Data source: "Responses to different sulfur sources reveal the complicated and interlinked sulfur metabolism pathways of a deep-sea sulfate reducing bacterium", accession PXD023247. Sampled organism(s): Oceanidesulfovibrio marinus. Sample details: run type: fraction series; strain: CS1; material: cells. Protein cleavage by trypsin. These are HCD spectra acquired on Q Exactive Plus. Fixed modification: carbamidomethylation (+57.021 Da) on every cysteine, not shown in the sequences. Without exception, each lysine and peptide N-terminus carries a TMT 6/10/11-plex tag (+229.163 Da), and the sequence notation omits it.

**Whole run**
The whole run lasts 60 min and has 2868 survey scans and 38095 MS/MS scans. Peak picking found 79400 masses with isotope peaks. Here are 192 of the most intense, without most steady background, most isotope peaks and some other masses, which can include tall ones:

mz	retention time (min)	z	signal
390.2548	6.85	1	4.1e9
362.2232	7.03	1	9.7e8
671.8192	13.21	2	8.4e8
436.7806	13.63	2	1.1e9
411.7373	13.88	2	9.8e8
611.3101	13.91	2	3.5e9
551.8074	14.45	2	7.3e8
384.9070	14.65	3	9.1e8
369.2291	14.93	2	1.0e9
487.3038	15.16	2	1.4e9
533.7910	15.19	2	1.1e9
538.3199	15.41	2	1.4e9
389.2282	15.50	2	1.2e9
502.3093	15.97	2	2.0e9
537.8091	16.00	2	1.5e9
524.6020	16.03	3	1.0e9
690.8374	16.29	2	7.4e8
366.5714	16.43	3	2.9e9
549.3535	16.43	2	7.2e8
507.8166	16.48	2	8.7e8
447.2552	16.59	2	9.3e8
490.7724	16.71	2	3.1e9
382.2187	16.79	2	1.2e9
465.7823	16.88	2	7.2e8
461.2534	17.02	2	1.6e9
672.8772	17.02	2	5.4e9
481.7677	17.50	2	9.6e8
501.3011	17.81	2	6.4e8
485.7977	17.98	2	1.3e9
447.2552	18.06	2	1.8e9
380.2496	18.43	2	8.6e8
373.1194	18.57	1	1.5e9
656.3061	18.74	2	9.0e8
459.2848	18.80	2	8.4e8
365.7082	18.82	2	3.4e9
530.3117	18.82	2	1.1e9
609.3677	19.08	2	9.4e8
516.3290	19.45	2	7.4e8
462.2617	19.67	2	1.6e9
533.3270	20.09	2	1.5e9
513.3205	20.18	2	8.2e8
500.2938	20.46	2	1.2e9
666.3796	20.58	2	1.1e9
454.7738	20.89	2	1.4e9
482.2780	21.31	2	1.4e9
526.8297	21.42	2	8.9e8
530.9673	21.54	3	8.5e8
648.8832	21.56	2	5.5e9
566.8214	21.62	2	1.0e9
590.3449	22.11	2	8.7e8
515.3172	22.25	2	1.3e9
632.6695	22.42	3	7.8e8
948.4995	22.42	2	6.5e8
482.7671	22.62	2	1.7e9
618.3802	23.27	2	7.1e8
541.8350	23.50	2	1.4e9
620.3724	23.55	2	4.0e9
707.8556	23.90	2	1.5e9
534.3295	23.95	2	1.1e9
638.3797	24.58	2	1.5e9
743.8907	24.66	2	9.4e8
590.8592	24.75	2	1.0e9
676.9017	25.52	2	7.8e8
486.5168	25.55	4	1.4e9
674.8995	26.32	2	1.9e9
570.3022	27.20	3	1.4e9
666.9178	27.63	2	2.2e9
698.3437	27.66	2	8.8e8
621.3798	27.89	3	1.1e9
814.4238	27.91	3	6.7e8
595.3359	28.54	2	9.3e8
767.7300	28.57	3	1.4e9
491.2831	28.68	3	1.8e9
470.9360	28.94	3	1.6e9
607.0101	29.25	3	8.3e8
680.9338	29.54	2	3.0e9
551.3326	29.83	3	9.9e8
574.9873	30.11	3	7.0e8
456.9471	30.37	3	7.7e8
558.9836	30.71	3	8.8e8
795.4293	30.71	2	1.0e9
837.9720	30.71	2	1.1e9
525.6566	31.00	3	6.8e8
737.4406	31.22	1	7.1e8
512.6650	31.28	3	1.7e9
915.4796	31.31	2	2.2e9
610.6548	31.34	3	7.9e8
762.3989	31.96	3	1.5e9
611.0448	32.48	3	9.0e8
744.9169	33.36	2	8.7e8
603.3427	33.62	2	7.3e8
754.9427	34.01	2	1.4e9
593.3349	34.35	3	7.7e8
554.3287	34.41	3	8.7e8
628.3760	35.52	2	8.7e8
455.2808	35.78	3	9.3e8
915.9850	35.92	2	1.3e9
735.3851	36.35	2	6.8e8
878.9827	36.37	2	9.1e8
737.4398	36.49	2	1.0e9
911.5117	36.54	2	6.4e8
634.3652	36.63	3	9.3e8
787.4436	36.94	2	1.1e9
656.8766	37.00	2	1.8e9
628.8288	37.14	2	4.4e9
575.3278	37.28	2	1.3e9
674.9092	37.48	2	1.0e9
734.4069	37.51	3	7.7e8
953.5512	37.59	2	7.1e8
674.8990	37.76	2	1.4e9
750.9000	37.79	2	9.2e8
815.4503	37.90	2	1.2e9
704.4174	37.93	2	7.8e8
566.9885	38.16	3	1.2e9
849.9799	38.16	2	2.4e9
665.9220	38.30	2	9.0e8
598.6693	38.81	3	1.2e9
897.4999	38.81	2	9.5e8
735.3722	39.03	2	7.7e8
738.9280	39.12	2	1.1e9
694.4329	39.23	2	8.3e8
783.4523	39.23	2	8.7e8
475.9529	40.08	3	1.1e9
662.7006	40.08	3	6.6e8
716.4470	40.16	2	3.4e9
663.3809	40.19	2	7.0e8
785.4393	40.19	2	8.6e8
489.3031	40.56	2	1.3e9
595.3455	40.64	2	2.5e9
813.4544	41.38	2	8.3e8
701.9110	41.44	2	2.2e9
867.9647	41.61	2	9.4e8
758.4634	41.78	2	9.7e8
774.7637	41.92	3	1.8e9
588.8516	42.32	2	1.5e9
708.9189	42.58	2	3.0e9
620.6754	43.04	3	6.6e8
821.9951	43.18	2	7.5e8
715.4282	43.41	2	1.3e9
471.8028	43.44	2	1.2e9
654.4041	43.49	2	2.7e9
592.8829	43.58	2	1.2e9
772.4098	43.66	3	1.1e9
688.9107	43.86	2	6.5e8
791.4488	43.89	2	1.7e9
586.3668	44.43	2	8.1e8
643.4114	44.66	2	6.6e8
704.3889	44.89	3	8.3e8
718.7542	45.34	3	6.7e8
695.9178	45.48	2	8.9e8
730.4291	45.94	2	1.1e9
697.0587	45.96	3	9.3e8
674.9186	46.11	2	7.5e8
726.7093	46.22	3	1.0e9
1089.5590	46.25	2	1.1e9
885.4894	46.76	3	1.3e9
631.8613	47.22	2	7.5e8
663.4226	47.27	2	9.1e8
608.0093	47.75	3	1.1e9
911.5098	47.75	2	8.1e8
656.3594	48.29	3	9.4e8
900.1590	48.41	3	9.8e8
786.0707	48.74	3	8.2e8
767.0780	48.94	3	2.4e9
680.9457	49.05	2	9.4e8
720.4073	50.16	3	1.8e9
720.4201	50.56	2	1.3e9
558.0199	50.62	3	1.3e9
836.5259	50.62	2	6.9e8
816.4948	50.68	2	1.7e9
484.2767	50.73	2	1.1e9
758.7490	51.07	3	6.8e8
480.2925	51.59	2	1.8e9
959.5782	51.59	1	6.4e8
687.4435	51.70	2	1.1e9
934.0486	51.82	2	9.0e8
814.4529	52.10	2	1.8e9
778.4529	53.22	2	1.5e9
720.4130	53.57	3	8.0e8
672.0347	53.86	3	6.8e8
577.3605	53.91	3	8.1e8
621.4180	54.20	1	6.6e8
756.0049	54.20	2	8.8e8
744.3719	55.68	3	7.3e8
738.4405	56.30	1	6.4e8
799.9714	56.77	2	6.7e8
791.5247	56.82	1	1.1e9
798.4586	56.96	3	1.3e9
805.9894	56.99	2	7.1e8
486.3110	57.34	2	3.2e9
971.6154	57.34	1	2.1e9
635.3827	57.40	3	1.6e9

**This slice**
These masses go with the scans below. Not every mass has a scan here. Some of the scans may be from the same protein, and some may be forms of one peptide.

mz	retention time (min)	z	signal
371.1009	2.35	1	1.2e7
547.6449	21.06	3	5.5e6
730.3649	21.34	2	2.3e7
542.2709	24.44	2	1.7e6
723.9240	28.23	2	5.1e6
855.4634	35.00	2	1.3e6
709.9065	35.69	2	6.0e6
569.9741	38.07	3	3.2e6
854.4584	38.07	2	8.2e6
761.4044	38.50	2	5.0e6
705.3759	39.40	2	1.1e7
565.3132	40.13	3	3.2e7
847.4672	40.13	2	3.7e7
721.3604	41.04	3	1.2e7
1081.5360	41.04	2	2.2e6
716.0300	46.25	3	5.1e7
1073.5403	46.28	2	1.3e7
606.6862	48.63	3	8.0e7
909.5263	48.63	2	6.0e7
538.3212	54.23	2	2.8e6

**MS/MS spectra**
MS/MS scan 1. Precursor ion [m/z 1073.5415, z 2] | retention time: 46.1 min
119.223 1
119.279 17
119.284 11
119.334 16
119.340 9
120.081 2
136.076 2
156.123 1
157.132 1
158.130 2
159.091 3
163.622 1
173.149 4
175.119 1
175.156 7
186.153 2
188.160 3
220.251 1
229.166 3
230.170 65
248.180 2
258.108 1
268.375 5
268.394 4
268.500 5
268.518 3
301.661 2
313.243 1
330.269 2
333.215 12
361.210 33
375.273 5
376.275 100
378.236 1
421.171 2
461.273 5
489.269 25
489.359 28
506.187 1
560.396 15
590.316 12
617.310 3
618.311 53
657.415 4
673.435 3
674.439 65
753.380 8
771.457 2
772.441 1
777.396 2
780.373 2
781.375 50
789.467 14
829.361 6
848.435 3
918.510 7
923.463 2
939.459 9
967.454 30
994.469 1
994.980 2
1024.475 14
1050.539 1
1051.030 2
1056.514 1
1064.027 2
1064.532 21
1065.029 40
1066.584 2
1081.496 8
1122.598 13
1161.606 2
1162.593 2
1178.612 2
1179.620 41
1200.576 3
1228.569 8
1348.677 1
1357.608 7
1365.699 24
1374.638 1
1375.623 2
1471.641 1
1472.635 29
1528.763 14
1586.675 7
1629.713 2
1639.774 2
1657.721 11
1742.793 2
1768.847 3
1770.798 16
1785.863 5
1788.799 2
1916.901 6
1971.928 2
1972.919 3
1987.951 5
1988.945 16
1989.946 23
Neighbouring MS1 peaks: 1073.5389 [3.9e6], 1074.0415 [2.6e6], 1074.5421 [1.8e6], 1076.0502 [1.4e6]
Assignment: MQEYWGGFEDNAIK
Confidence in the match: high
Not ruled out: none
Fragment assignments: 120.081 -> imm. F, 136.076 -> imm. Y, 159.091 -> imm. W, 230.170 -> whole tag, 258.108 -> int QE, 333.215 -> a1, 361.210 -> b1, 376.275 -> y1, 421.171 -> int QEY, 461.273 -> a2, 489.269 -> b2, 489.359 -> y2, 506.187 -> int FEDN, 560.396 -> y3, 590.316 -> y9²⁺, 618.311 -> b3, 657.415 -> y4-NH3, 674.439 -> y4, 753.380 -> a4, 771.457 -> y5-H2O, 772.441 -> y5-NH3, 781.375 -> b4, 789.467 -> y5, 918.510 -> y6, 939.459 -> a5, 967.454 -> b5, 1024.475 -> b6, 1064.532 -> precursor-H2O²⁺, 1065.029 -> precursor-NH3²⁺, 1081.496 -> b7, 1122.598 -> y8, 1161.606 -> y9-H2O, 1162.593 -> y9-NH3, 1179.620 -> y9, 1200.576 -> a8, 1228.569 -> b8, 1348.677 -> y10-NH3, 1357.608 -> b9, 1365.699 -> y10, 1472.635 -> b10, 1528.763 -> y11, 1586.675 -> b11, 1629.713 -> a12, 1657.721 -> b12, 1742.793 -> a13, 1768.847 -> y13-NH3, 1770.798 -> b13, 1785.863 -> y13

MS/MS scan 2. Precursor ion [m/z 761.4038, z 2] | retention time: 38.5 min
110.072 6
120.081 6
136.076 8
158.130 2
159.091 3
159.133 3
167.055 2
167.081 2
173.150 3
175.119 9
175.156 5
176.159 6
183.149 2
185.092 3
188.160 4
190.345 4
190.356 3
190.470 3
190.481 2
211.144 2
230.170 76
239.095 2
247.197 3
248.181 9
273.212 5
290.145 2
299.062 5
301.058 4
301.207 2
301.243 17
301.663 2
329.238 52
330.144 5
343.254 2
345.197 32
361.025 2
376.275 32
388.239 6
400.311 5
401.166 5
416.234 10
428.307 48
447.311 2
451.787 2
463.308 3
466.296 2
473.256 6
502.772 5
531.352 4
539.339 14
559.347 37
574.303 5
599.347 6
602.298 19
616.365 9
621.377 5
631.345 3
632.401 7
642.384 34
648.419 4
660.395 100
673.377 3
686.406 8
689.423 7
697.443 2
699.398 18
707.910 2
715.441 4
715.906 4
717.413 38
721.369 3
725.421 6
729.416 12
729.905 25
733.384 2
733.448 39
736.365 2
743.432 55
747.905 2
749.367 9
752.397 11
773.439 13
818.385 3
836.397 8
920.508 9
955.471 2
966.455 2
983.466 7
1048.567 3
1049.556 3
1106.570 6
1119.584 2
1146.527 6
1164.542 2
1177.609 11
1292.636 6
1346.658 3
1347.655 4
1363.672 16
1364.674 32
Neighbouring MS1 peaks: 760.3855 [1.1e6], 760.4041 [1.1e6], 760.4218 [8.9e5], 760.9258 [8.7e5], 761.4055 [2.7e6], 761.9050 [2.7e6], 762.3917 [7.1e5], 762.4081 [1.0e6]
Assignment: DAGEFSFYK
Confidence in the match: high
Not ruled out: none
Fragment assignments: 120.081 -> imm. F, 136.076 -> imm. Y, 230.170 -> whole tag, 345.197 -> b1, 376.275 -> y1, 388.239 -> a2, 416.234 -> b2, 473.256 -> b3, 539.339 -> y2, 574.303 -> a4, 602.298 -> b4, 686.406 -> y3, 721.369 -> a5, 749.367 -> b5, 752.397 -> precursor-H2O²⁺, 773.439 -> y4, 818.385 -> b6-H2O, 836.397 -> b6, 920.508 -> y5, 955.471 -> a7, 983.466 -> b7, 1049.556 -> y6, 1106.570 -> y7, 1146.527 -> b8, 1177.609 -> y8

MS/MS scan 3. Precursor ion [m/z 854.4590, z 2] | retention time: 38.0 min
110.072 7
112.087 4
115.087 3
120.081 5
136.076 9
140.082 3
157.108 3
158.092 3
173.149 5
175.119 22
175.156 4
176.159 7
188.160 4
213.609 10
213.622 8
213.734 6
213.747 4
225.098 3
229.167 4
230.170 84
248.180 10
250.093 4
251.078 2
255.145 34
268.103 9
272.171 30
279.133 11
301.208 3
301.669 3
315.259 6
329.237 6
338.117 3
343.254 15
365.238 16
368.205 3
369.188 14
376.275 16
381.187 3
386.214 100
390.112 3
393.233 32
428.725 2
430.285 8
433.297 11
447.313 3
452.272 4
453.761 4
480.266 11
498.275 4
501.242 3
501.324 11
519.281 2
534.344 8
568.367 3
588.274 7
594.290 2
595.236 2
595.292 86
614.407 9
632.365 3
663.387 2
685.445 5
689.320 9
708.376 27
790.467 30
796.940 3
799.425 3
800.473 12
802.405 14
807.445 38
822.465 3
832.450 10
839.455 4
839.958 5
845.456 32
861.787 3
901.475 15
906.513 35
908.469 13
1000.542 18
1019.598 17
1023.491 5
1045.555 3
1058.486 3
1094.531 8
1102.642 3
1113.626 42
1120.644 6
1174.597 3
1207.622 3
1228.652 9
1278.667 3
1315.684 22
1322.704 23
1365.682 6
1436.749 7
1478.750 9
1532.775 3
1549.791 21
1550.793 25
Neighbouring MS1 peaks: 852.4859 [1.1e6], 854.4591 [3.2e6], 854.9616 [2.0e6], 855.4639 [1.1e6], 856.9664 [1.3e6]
Assignment: YSDIVVLTSDNPR
Confidence in the match: high
Not ruled out: none
Fragment assignments: 112.087 -> imm. R-NH3, 136.076 -> imm. Y, 157.108 -> y1-H2O, 158.092 -> y1-NH3, 175.119 -> y1, 230.170 -> whole tag, 255.145 -> y2-NH3, 272.171 -> y2, 365.238 -> a1, 368.205 -> y3-H2O, 369.188 -> y3-NH3, 386.214 -> y3, 393.233 -> b1, 452.272 -> a2, 480.266 -> b2, 501.242 -> y4, 588.274 -> y5, 595.292 -> b3, 689.320 -> y6, 708.376 -> b4, 802.405 -> y7, 807.445 -> b5, 845.456 -> precursor-H2O²⁺, 901.475 -> y8, 906.513 -> b6, 1000.542 -> y9, 1019.598 -> b7, 1102.642 -> b8-H2O, 1113.626 -> y10, 1120.644 -> b8, 1228.652 -> y11, 1315.684 -> y12, 1322.704 -> b10, 1436.749 -> b11

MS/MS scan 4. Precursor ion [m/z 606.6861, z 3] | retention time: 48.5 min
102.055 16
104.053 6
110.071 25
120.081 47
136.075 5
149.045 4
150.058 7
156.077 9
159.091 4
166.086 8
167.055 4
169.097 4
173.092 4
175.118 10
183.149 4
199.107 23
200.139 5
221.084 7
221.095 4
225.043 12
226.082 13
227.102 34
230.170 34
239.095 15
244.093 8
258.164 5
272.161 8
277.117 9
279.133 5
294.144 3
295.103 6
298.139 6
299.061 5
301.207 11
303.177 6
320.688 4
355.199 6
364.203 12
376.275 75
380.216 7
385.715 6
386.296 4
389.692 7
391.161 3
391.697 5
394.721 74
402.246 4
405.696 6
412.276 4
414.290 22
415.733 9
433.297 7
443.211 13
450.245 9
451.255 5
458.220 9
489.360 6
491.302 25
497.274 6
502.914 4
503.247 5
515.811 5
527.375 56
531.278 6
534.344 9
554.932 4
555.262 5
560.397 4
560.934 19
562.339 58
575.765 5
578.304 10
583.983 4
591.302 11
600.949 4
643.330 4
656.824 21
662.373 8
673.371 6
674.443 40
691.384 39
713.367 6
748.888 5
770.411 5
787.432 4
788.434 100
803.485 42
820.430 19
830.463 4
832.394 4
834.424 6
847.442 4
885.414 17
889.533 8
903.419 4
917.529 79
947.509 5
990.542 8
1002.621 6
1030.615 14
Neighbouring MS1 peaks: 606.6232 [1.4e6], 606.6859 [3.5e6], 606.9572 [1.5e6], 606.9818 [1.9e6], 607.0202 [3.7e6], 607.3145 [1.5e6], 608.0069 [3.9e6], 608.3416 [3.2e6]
Assignment: AILFENLPEADK
Confidence in the match: high
Not ruled out: none
Fragment assignments: 102.055 -> imm. E, 120.081 -> imm. F, 199.107 -> int PE-CO, 226.082 -> int EN-H2O, 227.102 -> int PE, 230.170 -> whole tag, 244.093 -> int EN, 277.117 -> int FE, 298.139 -> int PEA, 301.207 -> b1, 376.275 -> y1, 385.715 -> y5-H2O²⁺, 386.296 -> a2, 391.161 -> int FEN, 394.721 -> y5²⁺, 414.290 -> b2, 491.302 -> y2, 527.375 -> b3, 562.339 -> y3, 673.371 -> y4-H2O, 674.443 -> b4, 691.384 -> y4, 788.434 -> y5, 803.485 -> b5, 889.533 -> a6, 917.529 -> b6, 1002.621 -> a7, 1030.615 -> b7

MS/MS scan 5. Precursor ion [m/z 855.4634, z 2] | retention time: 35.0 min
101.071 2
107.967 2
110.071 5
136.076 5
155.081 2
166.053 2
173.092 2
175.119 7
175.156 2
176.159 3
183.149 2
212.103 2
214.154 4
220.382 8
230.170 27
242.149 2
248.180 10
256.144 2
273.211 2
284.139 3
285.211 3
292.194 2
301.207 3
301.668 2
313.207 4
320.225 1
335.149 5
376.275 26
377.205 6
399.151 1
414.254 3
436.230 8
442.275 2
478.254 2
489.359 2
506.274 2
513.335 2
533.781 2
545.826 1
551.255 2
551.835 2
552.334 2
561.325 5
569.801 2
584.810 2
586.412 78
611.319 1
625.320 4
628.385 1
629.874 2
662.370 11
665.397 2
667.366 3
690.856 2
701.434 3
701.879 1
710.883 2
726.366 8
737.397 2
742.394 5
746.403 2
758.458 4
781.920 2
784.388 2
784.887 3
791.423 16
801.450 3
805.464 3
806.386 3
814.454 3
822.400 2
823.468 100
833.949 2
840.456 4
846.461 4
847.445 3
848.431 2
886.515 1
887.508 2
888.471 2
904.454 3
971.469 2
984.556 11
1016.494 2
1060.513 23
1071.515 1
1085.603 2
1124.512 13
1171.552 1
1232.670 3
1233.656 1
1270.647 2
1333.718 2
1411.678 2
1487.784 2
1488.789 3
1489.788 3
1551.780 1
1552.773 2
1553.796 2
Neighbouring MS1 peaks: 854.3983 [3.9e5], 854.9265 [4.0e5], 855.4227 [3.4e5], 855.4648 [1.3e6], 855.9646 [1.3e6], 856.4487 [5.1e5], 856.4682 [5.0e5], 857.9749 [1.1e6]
Assignment: M[+15.9949]TFTPEGDPIK
Confidence in the match: high
Not ruled out: none
Fragment assignments: 230.170 -> whole tag, 376.275 -> y1, 377.205 -> b1, 399.151 -> int PEGD, 414.254 -> b2-CH4SO, 478.254 -> b2, 489.359 -> y2, 561.325 -> b3-CH4SO, 586.412 -> y3, 625.320 -> b3, 662.370 -> b4-CH4SO, 667.366 -> y10²⁺, 701.434 -> y4, 726.366 -> b4, 758.458 -> y5, 823.468 -> precursor-CH4SO²⁺, 846.461 -> precursor-H2O²⁺, 887.508 -> y6, 888.471 -> b6-CH4SO, 984.556 -> y7, 1060.513 -> b8-CH4SO, 1085.603 -> y8, 1124.512 -> b8, 1232.670 -> y9, 1270.647 -> b10-CH4SO, 1333.718 -> y10

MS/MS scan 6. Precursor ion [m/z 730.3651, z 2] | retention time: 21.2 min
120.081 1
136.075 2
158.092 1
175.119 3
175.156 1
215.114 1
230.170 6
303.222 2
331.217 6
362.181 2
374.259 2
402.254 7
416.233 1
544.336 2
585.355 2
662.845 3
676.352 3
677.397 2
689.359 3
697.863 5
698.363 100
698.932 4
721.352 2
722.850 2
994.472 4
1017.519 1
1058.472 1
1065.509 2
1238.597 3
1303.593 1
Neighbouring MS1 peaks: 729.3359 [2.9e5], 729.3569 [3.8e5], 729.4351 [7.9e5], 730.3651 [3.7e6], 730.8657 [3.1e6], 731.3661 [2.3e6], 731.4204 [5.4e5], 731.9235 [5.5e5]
Assignment: TAPNM[+15.9949]GTYFGR
Confidence in the match: fairly high
Not ruled out: none
Fragment assignments: 120.081 -> imm. F, 136.075 -> imm. Y, 158.092 -> y1-NH3, 175.119 -> y1, 215.114 -> y2-NH3, 230.170 -> whole tag, 303.222 -> a1, 331.217 -> b1, 362.181 -> y3-NH3, 374.259 -> a2, 402.254 -> b2, 698.363 -> precursor-CH4SO²⁺, 721.352 -> precursor-H2O²⁺, 994.472 -> y9-CH4SO, 1017.519 -> b8-CH4SO, 1058.472 -> y9, 1065.509 -> y10-CH4SO

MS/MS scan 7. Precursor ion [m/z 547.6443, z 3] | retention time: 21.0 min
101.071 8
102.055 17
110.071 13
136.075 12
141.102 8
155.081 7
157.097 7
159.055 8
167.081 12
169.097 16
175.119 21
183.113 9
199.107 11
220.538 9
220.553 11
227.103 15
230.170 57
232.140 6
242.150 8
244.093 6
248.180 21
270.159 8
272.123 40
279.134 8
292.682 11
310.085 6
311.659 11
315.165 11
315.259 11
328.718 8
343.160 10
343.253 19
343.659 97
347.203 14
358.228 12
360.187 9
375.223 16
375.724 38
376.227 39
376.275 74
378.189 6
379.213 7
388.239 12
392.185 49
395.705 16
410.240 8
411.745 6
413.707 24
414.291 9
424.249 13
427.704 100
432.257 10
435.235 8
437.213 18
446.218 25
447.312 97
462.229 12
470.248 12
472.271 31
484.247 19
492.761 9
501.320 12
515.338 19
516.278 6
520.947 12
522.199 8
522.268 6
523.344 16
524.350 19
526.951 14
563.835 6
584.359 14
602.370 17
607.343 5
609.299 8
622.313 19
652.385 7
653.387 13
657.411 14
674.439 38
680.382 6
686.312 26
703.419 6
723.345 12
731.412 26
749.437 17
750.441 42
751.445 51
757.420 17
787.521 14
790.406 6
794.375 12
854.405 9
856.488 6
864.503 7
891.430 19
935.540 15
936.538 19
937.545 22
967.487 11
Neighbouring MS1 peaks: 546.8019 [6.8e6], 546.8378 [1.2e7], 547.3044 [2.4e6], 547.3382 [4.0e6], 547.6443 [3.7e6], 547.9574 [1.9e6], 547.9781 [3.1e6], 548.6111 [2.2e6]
Assignment: GHM[+15.9949]DPALQVAK
Confidence in the match: high
Not ruled out: none
Fragment assignments: 101.071 -> imm. Q, 110.071 -> imm. H, 230.170 -> whole tag, 343.659 -> b4²⁺, 376.275 -> y1, 392.185 -> b5²⁺, 410.240 -> int PALQ, 424.249 -> b2, 427.704 -> b6²⁺, 447.312 -> y2, 484.247 -> b7²⁺, 622.313 -> b4-CH4SO, 657.411 -> y4-NH3, 674.439 -> y4, 686.312 -> b4, 787.521 -> y5, 790.406 -> b6-CH4SO, 854.405 -> b6, 967.487 -> b7

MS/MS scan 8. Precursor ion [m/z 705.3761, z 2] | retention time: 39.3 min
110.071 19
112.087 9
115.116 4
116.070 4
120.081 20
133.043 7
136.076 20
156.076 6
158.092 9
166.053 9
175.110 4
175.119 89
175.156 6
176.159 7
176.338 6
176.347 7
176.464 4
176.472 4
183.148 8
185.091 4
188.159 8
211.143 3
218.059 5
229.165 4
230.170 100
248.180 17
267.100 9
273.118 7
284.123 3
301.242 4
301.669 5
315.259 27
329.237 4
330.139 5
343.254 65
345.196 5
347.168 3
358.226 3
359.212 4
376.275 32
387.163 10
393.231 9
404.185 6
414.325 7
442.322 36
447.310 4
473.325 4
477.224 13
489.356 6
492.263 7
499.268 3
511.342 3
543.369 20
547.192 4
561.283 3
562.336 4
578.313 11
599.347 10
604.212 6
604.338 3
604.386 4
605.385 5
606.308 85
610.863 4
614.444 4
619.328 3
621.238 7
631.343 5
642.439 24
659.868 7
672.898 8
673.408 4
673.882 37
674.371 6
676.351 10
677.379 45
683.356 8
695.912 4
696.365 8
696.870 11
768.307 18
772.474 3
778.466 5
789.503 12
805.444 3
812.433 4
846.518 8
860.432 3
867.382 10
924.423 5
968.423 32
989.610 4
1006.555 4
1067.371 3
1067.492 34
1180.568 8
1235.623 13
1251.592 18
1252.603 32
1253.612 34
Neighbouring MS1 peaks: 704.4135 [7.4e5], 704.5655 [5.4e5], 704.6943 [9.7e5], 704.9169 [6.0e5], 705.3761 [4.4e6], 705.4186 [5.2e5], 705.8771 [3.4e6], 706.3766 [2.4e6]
Assignment: LVTVFGCGGDR
Confidence in the match: high
Not ruled out: none
Fragment assignments: 112.087 -> imm. R-NH3, 120.081 -> imm. F, 133.043 -> imm. C(cam), 158.092 -> y1-NH3, 175.119 -> y1, 230.170 -> whole tag, 273.118 -> y2-NH3, 315.259 -> a1, 330.139 -> y3-NH3, 343.254 -> b1, 347.168 -> y3, 387.163 -> y4-NH3, 404.185 -> y4, 414.325 -> a2, 442.322 -> b2, 543.369 -> b3, 547.192 -> y5-NH3, 604.212 -> y6-NH3, 614.444 -> a4, 621.238 -> y6, 642.439 -> b4, 696.365 -> precursor-H2O²⁺, 696.870 -> precursor-H2O²⁺ iso1, 768.307 -> y7, 789.503 -> b5, 846.518 -> b6, 867.382 -> y8, 968.423 -> y9, 1006.555 -> b7, 1067.492 -> y10, 1235.623 -> b10

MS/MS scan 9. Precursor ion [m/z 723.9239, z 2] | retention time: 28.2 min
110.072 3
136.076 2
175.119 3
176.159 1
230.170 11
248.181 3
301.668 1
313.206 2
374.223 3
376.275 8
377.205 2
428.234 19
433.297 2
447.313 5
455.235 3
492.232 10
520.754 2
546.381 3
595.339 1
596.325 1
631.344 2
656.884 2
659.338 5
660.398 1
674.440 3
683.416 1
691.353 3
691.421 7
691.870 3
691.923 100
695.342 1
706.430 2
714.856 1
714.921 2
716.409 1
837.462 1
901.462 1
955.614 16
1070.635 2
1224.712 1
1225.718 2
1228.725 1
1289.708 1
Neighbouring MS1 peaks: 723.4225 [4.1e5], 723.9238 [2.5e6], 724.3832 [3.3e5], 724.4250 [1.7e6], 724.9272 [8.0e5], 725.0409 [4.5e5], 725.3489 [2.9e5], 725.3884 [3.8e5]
Compared with scan 7, the neutral mass is about 194.08 Da lighter. The peaks in common include that scan's y1, y2 and y4. Shifted by that mass: scan 7's b4 to 492.232 (b2 here).
Assignment: M[+15.9949]DPALQVAK
Confidence in the match: high
Not ruled out: none
Fragment assignments: 230.170 -> whole tag, 376.275 -> y1, 377.205 -> b1, 428.234 -> b2-CH4SO, 447.313 -> y2, 492.232 -> b2, 546.381 -> y3, 596.325 -> b4-CH4SO, 674.440 -> y4, 691.923 -> precursor-CH4SO²⁺, 714.921 -> precursor-H2O²⁺, 837.462 -> b6-CH4SO, 901.462 -> b6, 955.614 -> y7, 1070.635 -> y8

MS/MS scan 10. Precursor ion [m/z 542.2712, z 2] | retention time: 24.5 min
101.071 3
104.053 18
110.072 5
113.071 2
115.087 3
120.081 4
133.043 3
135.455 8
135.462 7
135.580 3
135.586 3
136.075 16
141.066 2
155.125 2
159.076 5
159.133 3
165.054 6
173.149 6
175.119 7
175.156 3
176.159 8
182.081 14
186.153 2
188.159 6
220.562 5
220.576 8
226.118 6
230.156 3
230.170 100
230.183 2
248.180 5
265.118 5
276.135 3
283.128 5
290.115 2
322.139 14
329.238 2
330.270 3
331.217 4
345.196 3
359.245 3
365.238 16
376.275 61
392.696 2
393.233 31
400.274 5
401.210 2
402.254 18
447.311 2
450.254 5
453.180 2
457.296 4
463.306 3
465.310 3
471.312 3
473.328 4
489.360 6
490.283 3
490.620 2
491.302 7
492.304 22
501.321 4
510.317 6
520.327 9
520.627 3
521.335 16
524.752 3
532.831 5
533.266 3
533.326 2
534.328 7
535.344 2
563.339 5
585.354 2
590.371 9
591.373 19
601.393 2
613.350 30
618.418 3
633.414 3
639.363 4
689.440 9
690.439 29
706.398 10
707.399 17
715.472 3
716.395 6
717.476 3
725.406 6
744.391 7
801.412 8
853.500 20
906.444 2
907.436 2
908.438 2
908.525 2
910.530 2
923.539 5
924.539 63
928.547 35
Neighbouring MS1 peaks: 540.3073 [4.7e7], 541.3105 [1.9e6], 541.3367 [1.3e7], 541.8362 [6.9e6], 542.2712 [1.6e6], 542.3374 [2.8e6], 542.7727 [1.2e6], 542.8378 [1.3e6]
Assignment: TAPNMGTY
Confidence in the match: high
Not ruled out: none
Fragment assignments: 104.053 -> imm. M, 136.075 -> imm. Y, 182.081 -> y1, 230.170 -> whole tag, 265.118 -> y2-H2O, 283.128 -> y2, 322.139 -> y3-H2O, 331.217 -> b1, 402.254 -> b2, 453.180 -> y4-H2O, 471.312 -> a3, 533.266 -> precursor-H2O²⁺, 585.354 -> a4, 613.350 -> b4, 716.395 -> a5, 744.391 -> b5, 801.412 -> b6

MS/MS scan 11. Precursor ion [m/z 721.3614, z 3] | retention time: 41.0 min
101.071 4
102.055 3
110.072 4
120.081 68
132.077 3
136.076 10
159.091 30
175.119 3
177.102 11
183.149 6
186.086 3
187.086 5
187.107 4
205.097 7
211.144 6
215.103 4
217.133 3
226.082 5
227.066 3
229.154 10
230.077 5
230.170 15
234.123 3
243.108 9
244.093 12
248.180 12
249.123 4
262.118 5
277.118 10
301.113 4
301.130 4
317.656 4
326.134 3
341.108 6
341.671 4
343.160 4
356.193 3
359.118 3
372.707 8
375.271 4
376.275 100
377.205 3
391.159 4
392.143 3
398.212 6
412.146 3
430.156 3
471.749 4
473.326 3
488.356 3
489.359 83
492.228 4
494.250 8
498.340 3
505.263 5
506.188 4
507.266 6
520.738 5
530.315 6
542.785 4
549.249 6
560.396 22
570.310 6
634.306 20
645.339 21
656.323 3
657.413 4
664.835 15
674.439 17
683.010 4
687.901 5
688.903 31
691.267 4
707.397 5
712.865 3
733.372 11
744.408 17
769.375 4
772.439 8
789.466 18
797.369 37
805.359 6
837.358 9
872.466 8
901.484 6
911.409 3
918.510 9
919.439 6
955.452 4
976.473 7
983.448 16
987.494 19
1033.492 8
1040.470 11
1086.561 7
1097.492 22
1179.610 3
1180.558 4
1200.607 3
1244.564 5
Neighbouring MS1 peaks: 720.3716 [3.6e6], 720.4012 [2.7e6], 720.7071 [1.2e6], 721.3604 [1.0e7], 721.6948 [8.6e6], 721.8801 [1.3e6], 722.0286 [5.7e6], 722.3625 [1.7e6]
Relative to scan 1, this peptide measures about 15.99 Da heavier. Shared peaks include that scan's y1, y2, y3, y4, y5, y6 and y9. Moved by the same mass: scan 1's b1 to 377.205, b2 to 505.263, b3 to 634.306, b4 to 797.369, b5 to 983.448.
Assignment: M[+15.9949]QEYWGGFEDNAIK
Confidence in the match: high
Not ruled out: none
Fragment assignments: 101.071 -> imm. Q, 102.055 -> imm. E, 120.081 -> imm. F, 136.076 -> imm. Y, 159.091 -> imm. W, 177.102 -> int GF-CO, 186.086 -> int NA, 205.097 -> int GF, 230.077 -> int DN, 230.170 -> whole tag, 249.123 -> int FE-CO, 262.118 -> int GGF, 277.118 -> int FE, 301.113 -> int DNA, 301.130 -> int WGG, 341.108 -> int EDN-H2O, 359.118 -> int EDN, 376.275 -> y1, 377.205 -> b1, 391.159 -> int GGFE, 392.143 -> int FED, 430.156 -> int EDNA, 489.359 -> y2, 505.263 -> b2, 506.188 -> int FEDN, 560.396 -> y3, 570.310 -> b3-CH4SO, 634.306 -> b3, 657.413 -> y4-NH3, 674.439 -> y4, 733.372 -> b4-CH4SO, 769.375 -> a4, 772.439 -> y5-NH3, 789.466 -> y5, 797.369 -> b4, 901.484 -> y6-NH3, 918.510 -> y6, 955.452 -> a5, 976.473 -> b6-CH4SO, 983.448 -> b5, 1033.492 -> b7-CH4SO, 1040.470 -> b6, 1097.492 -> b7, 1179.610 -> y9, 1180.558 -> b8-CH4SO, 1244.564 -> b8

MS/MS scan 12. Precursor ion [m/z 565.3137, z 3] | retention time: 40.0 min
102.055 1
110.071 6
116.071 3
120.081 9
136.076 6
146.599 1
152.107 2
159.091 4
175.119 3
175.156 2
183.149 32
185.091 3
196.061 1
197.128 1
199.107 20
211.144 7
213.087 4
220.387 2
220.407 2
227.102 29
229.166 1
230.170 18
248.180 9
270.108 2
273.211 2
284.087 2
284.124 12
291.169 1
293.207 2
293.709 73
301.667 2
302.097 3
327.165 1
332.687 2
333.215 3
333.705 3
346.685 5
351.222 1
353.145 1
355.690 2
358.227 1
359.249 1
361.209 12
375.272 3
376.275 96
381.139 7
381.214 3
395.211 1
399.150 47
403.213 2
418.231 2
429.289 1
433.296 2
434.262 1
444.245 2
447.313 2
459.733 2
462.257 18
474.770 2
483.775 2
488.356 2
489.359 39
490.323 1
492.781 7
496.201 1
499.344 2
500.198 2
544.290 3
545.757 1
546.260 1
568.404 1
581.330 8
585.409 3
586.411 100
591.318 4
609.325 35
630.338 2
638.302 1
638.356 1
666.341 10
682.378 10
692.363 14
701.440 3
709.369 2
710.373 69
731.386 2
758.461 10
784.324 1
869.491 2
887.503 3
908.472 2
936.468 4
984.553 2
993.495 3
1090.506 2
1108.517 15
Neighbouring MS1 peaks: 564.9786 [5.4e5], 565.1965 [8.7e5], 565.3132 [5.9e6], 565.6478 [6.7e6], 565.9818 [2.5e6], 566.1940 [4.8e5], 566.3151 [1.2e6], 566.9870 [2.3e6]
Against scan 5, the neutral mass is about 15.99 Da lighter. Shared peaks include scan 5's y1, y2, y3, y4, y5, y6 and y7. Shifted by that mass: that scan's b1 to 361.209, b2 to 462.257, b3 to 609.325, b4 to 710.373, b8 to 1108.517.
Assignment: MTFTPEGDPIK
Confidence in the match: high
Not ruled out: none
Fragment assignments: 102.055 -> imm. E, 120.081 -> imm. F, 183.149 -> int PI-CO, 185.091 -> int DP-CO, 199.107 -> int TP, 211.144 -> int PI, 213.087 -> int DP, 227.102 -> int PE, 230.170 -> whole tag, 270.108 -> int GDP, 284.087 -> int EGD-H2O, 284.124 -> int PEG, 293.709 -> y3²⁺, 302.097 -> int EGD, 333.215 -> a1, 351.222 -> y4²⁺, 359.249 -> y1-NH3, 361.209 -> b1, 376.275 -> y1, 399.150 -> int PEGD, 434.262 -> a2, 444.245 -> b2-H2O, 462.257 -> b2, 483.775 -> y7-H2O²⁺, 489.359 -> y2, 492.781 -> y7²⁺, 496.201 -> int PEGDP, 568.404 -> y3-H2O, 581.330 -> a3, 586.411 -> y3, 591.318 -> b3-H2O, 609.325 -> b3, 682.378 -> a4, 692.363 -> b4-H2O, 701.440 -> y4, 710.373 -> b4, 758.461 -> y5, 869.491 -> y6-H2O, 887.503 -> y6, 908.472 -> a6, 936.468 -> b6, 984.553 -> y7, 993.495 -> b7, 1090.506 -> b8-H2O, 1108.517 -> b8

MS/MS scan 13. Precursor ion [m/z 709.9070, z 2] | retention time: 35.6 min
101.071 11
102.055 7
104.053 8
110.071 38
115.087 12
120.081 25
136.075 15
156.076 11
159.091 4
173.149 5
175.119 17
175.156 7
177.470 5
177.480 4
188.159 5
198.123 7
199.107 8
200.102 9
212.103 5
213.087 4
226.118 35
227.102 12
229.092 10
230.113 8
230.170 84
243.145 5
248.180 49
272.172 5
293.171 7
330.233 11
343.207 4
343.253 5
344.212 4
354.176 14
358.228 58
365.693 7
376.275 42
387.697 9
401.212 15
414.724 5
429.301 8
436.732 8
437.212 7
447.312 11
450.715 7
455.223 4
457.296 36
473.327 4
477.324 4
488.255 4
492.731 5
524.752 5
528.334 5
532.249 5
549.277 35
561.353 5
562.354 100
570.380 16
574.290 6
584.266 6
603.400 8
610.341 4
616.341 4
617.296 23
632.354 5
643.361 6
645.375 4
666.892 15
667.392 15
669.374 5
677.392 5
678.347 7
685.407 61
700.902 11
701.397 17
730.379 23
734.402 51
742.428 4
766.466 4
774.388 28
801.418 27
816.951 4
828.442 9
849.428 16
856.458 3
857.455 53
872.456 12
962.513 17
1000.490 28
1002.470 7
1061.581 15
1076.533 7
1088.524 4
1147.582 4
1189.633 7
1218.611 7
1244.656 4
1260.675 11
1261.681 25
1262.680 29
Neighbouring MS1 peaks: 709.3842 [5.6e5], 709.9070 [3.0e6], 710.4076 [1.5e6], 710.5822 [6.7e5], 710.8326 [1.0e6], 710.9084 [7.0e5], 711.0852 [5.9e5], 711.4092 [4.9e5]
Assignment: QVLDGDWK
Confidence in the match: high
Not ruled out: none
Fragment assignments: 101.071 -> imm. Q, 159.091 -> imm. W, 230.170 -> whole tag, 330.233 -> a1, 358.228 -> b1, 376.275 -> y1, 429.301 -> a2, 457.296 -> b2, 562.354 -> y2, 570.380 -> b3, 667.392 -> b4-H2O, 685.407 -> b4, 700.902 -> precursor-H2O²⁺, 701.397 -> precursor-NH3²⁺, 734.402 -> y4, 742.428 -> b5, 849.428 -> y5, 857.455 -> b6, 962.513 -> y6, 1061.581 -> y7

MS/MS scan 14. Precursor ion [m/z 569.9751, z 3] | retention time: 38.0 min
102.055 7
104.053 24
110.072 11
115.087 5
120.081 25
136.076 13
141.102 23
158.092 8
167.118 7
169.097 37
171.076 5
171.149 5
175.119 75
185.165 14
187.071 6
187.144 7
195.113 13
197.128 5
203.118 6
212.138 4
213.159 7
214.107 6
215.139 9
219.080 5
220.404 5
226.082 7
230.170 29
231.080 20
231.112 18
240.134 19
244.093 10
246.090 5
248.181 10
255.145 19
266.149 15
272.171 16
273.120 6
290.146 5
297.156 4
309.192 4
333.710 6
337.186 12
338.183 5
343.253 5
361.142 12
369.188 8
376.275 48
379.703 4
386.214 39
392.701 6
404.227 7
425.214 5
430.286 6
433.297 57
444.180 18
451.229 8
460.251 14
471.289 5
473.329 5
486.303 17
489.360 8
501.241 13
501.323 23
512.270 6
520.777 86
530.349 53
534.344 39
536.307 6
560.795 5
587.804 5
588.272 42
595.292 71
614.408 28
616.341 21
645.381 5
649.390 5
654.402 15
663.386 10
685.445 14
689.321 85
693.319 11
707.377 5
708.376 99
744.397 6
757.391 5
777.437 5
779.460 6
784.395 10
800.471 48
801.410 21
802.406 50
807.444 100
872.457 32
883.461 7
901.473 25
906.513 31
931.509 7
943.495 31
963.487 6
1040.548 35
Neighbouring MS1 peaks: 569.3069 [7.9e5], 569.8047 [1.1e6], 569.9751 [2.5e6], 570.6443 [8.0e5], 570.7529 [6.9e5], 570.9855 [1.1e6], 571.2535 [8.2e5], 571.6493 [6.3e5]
The same neutral mass as scan 3, at another charge and at about the same time. The peaks in common include that scan's y1, y2, y3, y4, y5, y6, y7 and y8.
Assignment: YSDIVVLTSDNPR
Confidence in the match: high
Not ruled out: none
Fragment assignments: 136.076 -> imm. Y, 158.092 -> y1-NH3, 175.119 -> y1, 230.170 -> whole tag, 255.145 -> y2-NH3, 272.171 -> y2, 369.188 -> y3-NH3, 386.214 -> y3, 392.701 -> y7-H2O²⁺, 501.241 -> y4, 588.272 -> y5, 595.292 -> b3, 689.321 -> y6, 708.376 -> b4, 784.395 -> y7-H2O, 802.406 -> y7, 807.444 -> b5, 883.461 -> y8-H2O, 901.473 -> y8, 906.513 -> b6

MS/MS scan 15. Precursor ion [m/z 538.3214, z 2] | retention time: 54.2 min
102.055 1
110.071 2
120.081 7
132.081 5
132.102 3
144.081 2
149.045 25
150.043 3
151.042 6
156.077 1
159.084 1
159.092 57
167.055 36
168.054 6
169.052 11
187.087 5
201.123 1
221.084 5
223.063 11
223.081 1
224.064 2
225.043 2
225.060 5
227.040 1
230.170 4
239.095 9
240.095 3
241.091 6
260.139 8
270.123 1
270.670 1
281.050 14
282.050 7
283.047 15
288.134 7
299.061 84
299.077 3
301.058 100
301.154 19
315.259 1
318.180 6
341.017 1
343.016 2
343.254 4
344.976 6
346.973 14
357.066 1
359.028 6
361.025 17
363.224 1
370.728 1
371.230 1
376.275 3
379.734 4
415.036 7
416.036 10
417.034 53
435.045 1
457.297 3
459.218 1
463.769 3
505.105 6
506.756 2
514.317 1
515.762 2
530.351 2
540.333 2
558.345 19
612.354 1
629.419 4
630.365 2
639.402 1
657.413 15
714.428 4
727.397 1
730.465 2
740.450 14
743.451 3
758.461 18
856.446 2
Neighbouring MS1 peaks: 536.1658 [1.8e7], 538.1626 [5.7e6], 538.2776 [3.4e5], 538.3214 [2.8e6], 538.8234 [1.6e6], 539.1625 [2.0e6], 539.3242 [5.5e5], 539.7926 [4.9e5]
Assignment: INTVTWL
Confidence in the match: medium
Not ruled out: none
Fragment assignments: 132.102 -> y1, 159.092 -> imm. W, 230.170 -> whole tag, 315.259 -> a1, 318.180 -> y2, 343.254 -> b1, 457.297 -> b2, 530.351 -> a3, 540.333 -> b3-H2O, 558.345 -> b3, 629.419 -> a4, 639.402 -> b4-H2O, 657.413 -> b4, 730.465 -> a5, 740.450 -> b5-H2O, 758.461 -> b5

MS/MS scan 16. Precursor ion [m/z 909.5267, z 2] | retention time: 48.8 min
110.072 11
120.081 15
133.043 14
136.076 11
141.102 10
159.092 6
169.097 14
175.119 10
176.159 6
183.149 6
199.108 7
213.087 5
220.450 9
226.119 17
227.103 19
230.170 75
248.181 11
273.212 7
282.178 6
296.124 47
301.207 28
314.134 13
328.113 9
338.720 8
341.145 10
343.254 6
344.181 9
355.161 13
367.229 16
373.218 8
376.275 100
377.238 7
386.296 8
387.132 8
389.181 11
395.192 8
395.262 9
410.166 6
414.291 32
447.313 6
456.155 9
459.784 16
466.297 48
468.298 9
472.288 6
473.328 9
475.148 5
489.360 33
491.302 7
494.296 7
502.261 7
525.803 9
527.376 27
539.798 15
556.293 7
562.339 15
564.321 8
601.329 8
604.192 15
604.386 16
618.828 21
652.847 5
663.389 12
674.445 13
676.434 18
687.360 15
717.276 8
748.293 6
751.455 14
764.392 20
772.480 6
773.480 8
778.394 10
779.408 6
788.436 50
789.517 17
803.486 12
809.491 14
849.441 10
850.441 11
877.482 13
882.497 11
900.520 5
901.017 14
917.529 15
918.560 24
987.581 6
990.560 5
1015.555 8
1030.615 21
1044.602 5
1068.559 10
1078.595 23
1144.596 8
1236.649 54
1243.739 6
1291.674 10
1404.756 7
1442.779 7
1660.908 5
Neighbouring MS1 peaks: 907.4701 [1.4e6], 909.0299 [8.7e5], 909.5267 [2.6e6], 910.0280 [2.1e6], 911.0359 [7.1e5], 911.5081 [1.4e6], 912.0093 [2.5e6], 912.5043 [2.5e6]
Same neutral mass as scan 4, at another charge and at about the same time. Shared peaks include scan 4's b4, b5, b6, b7, y1, y2, y3 and y5.
Assignment: AILFENLPEADK
Confidence in the match: high
Not ruled out: none
Fragment assignments: 120.081 -> imm. F, 230.170 -> whole tag, 273.212 -> a1, 301.207 -> b1, 376.275 -> y1, 386.296 -> a2, 414.291 -> b2, 491.302 -> y2, 527.376 -> b3, 562.339 -> y3, 674.445 -> b4, 788.436 -> y5, 803.486 -> b5, 900.520 -> precursor-H2O²⁺, 901.017 -> precursor-NH3²⁺, 917.529 -> b6, 1015.555 -> y7, 1030.615 -> b7, 1144.596 -> y8, 1291.674 -> y9, 1404.756 -> y10, 1442.779 -> b11

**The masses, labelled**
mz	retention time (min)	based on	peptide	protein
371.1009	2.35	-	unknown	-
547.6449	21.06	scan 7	GHM[+15.9949]DPALQVAK	BMP family ABC transporter substrate-binding protein (A0ABX6NJ83)
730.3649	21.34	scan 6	TAPNM[+15.9949]GTYFGR	BMP family ABC transporter substrate-binding protein (A0ABX6NJ83)
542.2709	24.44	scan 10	TAPNMGTY	BMP family ABC transporter substrate-binding protein (A0ABX6NJ83)
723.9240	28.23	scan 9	M[+15.9949]DPALQVAK	BMP family ABC transporter substrate-binding protein (A0ABX6NJ83)
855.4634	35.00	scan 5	M[+15.9949]TFTPEGDPIK	ABC transporter substrate-binding protein (A0A6P1ZF97)
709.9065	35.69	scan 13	QVLDGDWK	BMP family ABC transporter substrate-binding protein (A0ABX6NJ83)
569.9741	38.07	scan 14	YSDIVVLTSDNPR	murE
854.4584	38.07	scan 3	YSDIVVLTSDNPR	murE
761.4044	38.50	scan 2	DAGEFSFYK	ABC transporter substrate-binding protein (A0A6P1ZF97)
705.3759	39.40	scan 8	LVTVFGCGGDR	murE
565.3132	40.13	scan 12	MTFTPEGDPIK	ABC transporter substrate-binding protein (A0A6P1ZF97)
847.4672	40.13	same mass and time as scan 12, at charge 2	MTFTPEGDPIK	ABC transporter substrate-binding protein (A0A6P1ZF97)
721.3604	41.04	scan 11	M[+15.9949]QEYWGGFEDNAIK	BMP family ABC transporter substrate-binding protein (A0ABX6NJ83)
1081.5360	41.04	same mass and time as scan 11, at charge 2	M[+15.9949]QEYWGGFEDNAIK	BMP family ABC transporter substrate-binding protein (A0ABX6NJ83)
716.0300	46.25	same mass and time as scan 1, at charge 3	MQEYWGGFEDNAIK	BMP family ABC transporter substrate-binding protein (A0ABX6NJ83)
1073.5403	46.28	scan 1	MQEYWGGFEDNAIK	BMP family ABC transporter substrate-binding protein (A0ABX6NJ83)
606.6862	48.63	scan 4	AILFENLPEADK	murE
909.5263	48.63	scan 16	AILFENLPEADK	murE
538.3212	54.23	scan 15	INTVTWL (uncertain)	BMP family ABC transporter substrate-binding protein (A0ABX6NJ83), if the peptide is right

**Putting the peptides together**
- Scans 1, 6, 7, 9, 10, 11 and 13: 6 peptides of BMP family ABC transporter substrate-binding protein (E8L03_18100, A0ABX6NJ83). These scans cover residues 102-112, 127-137 and 278-299 of its 370 residues. Scan 15 may belong here too.
- Scans 2, 5 and 12: 2 peptides of ABC transporter substrate-binding protein (DQK91_13695, A0A6P1ZF97). These scans cover residues 354-364 and 373-381 of its 385 residues.
- Scans 3, 4, 8, 14 and 16: 3 peptides of UDP-N-acetylmuramoyl-L-alanyl-D-glutamate--2,6-diaminopimelate ligase (murE, A0ABX6NE43). These scans cover residues 219-230, 381-391 and 406-418 of its 497 residues.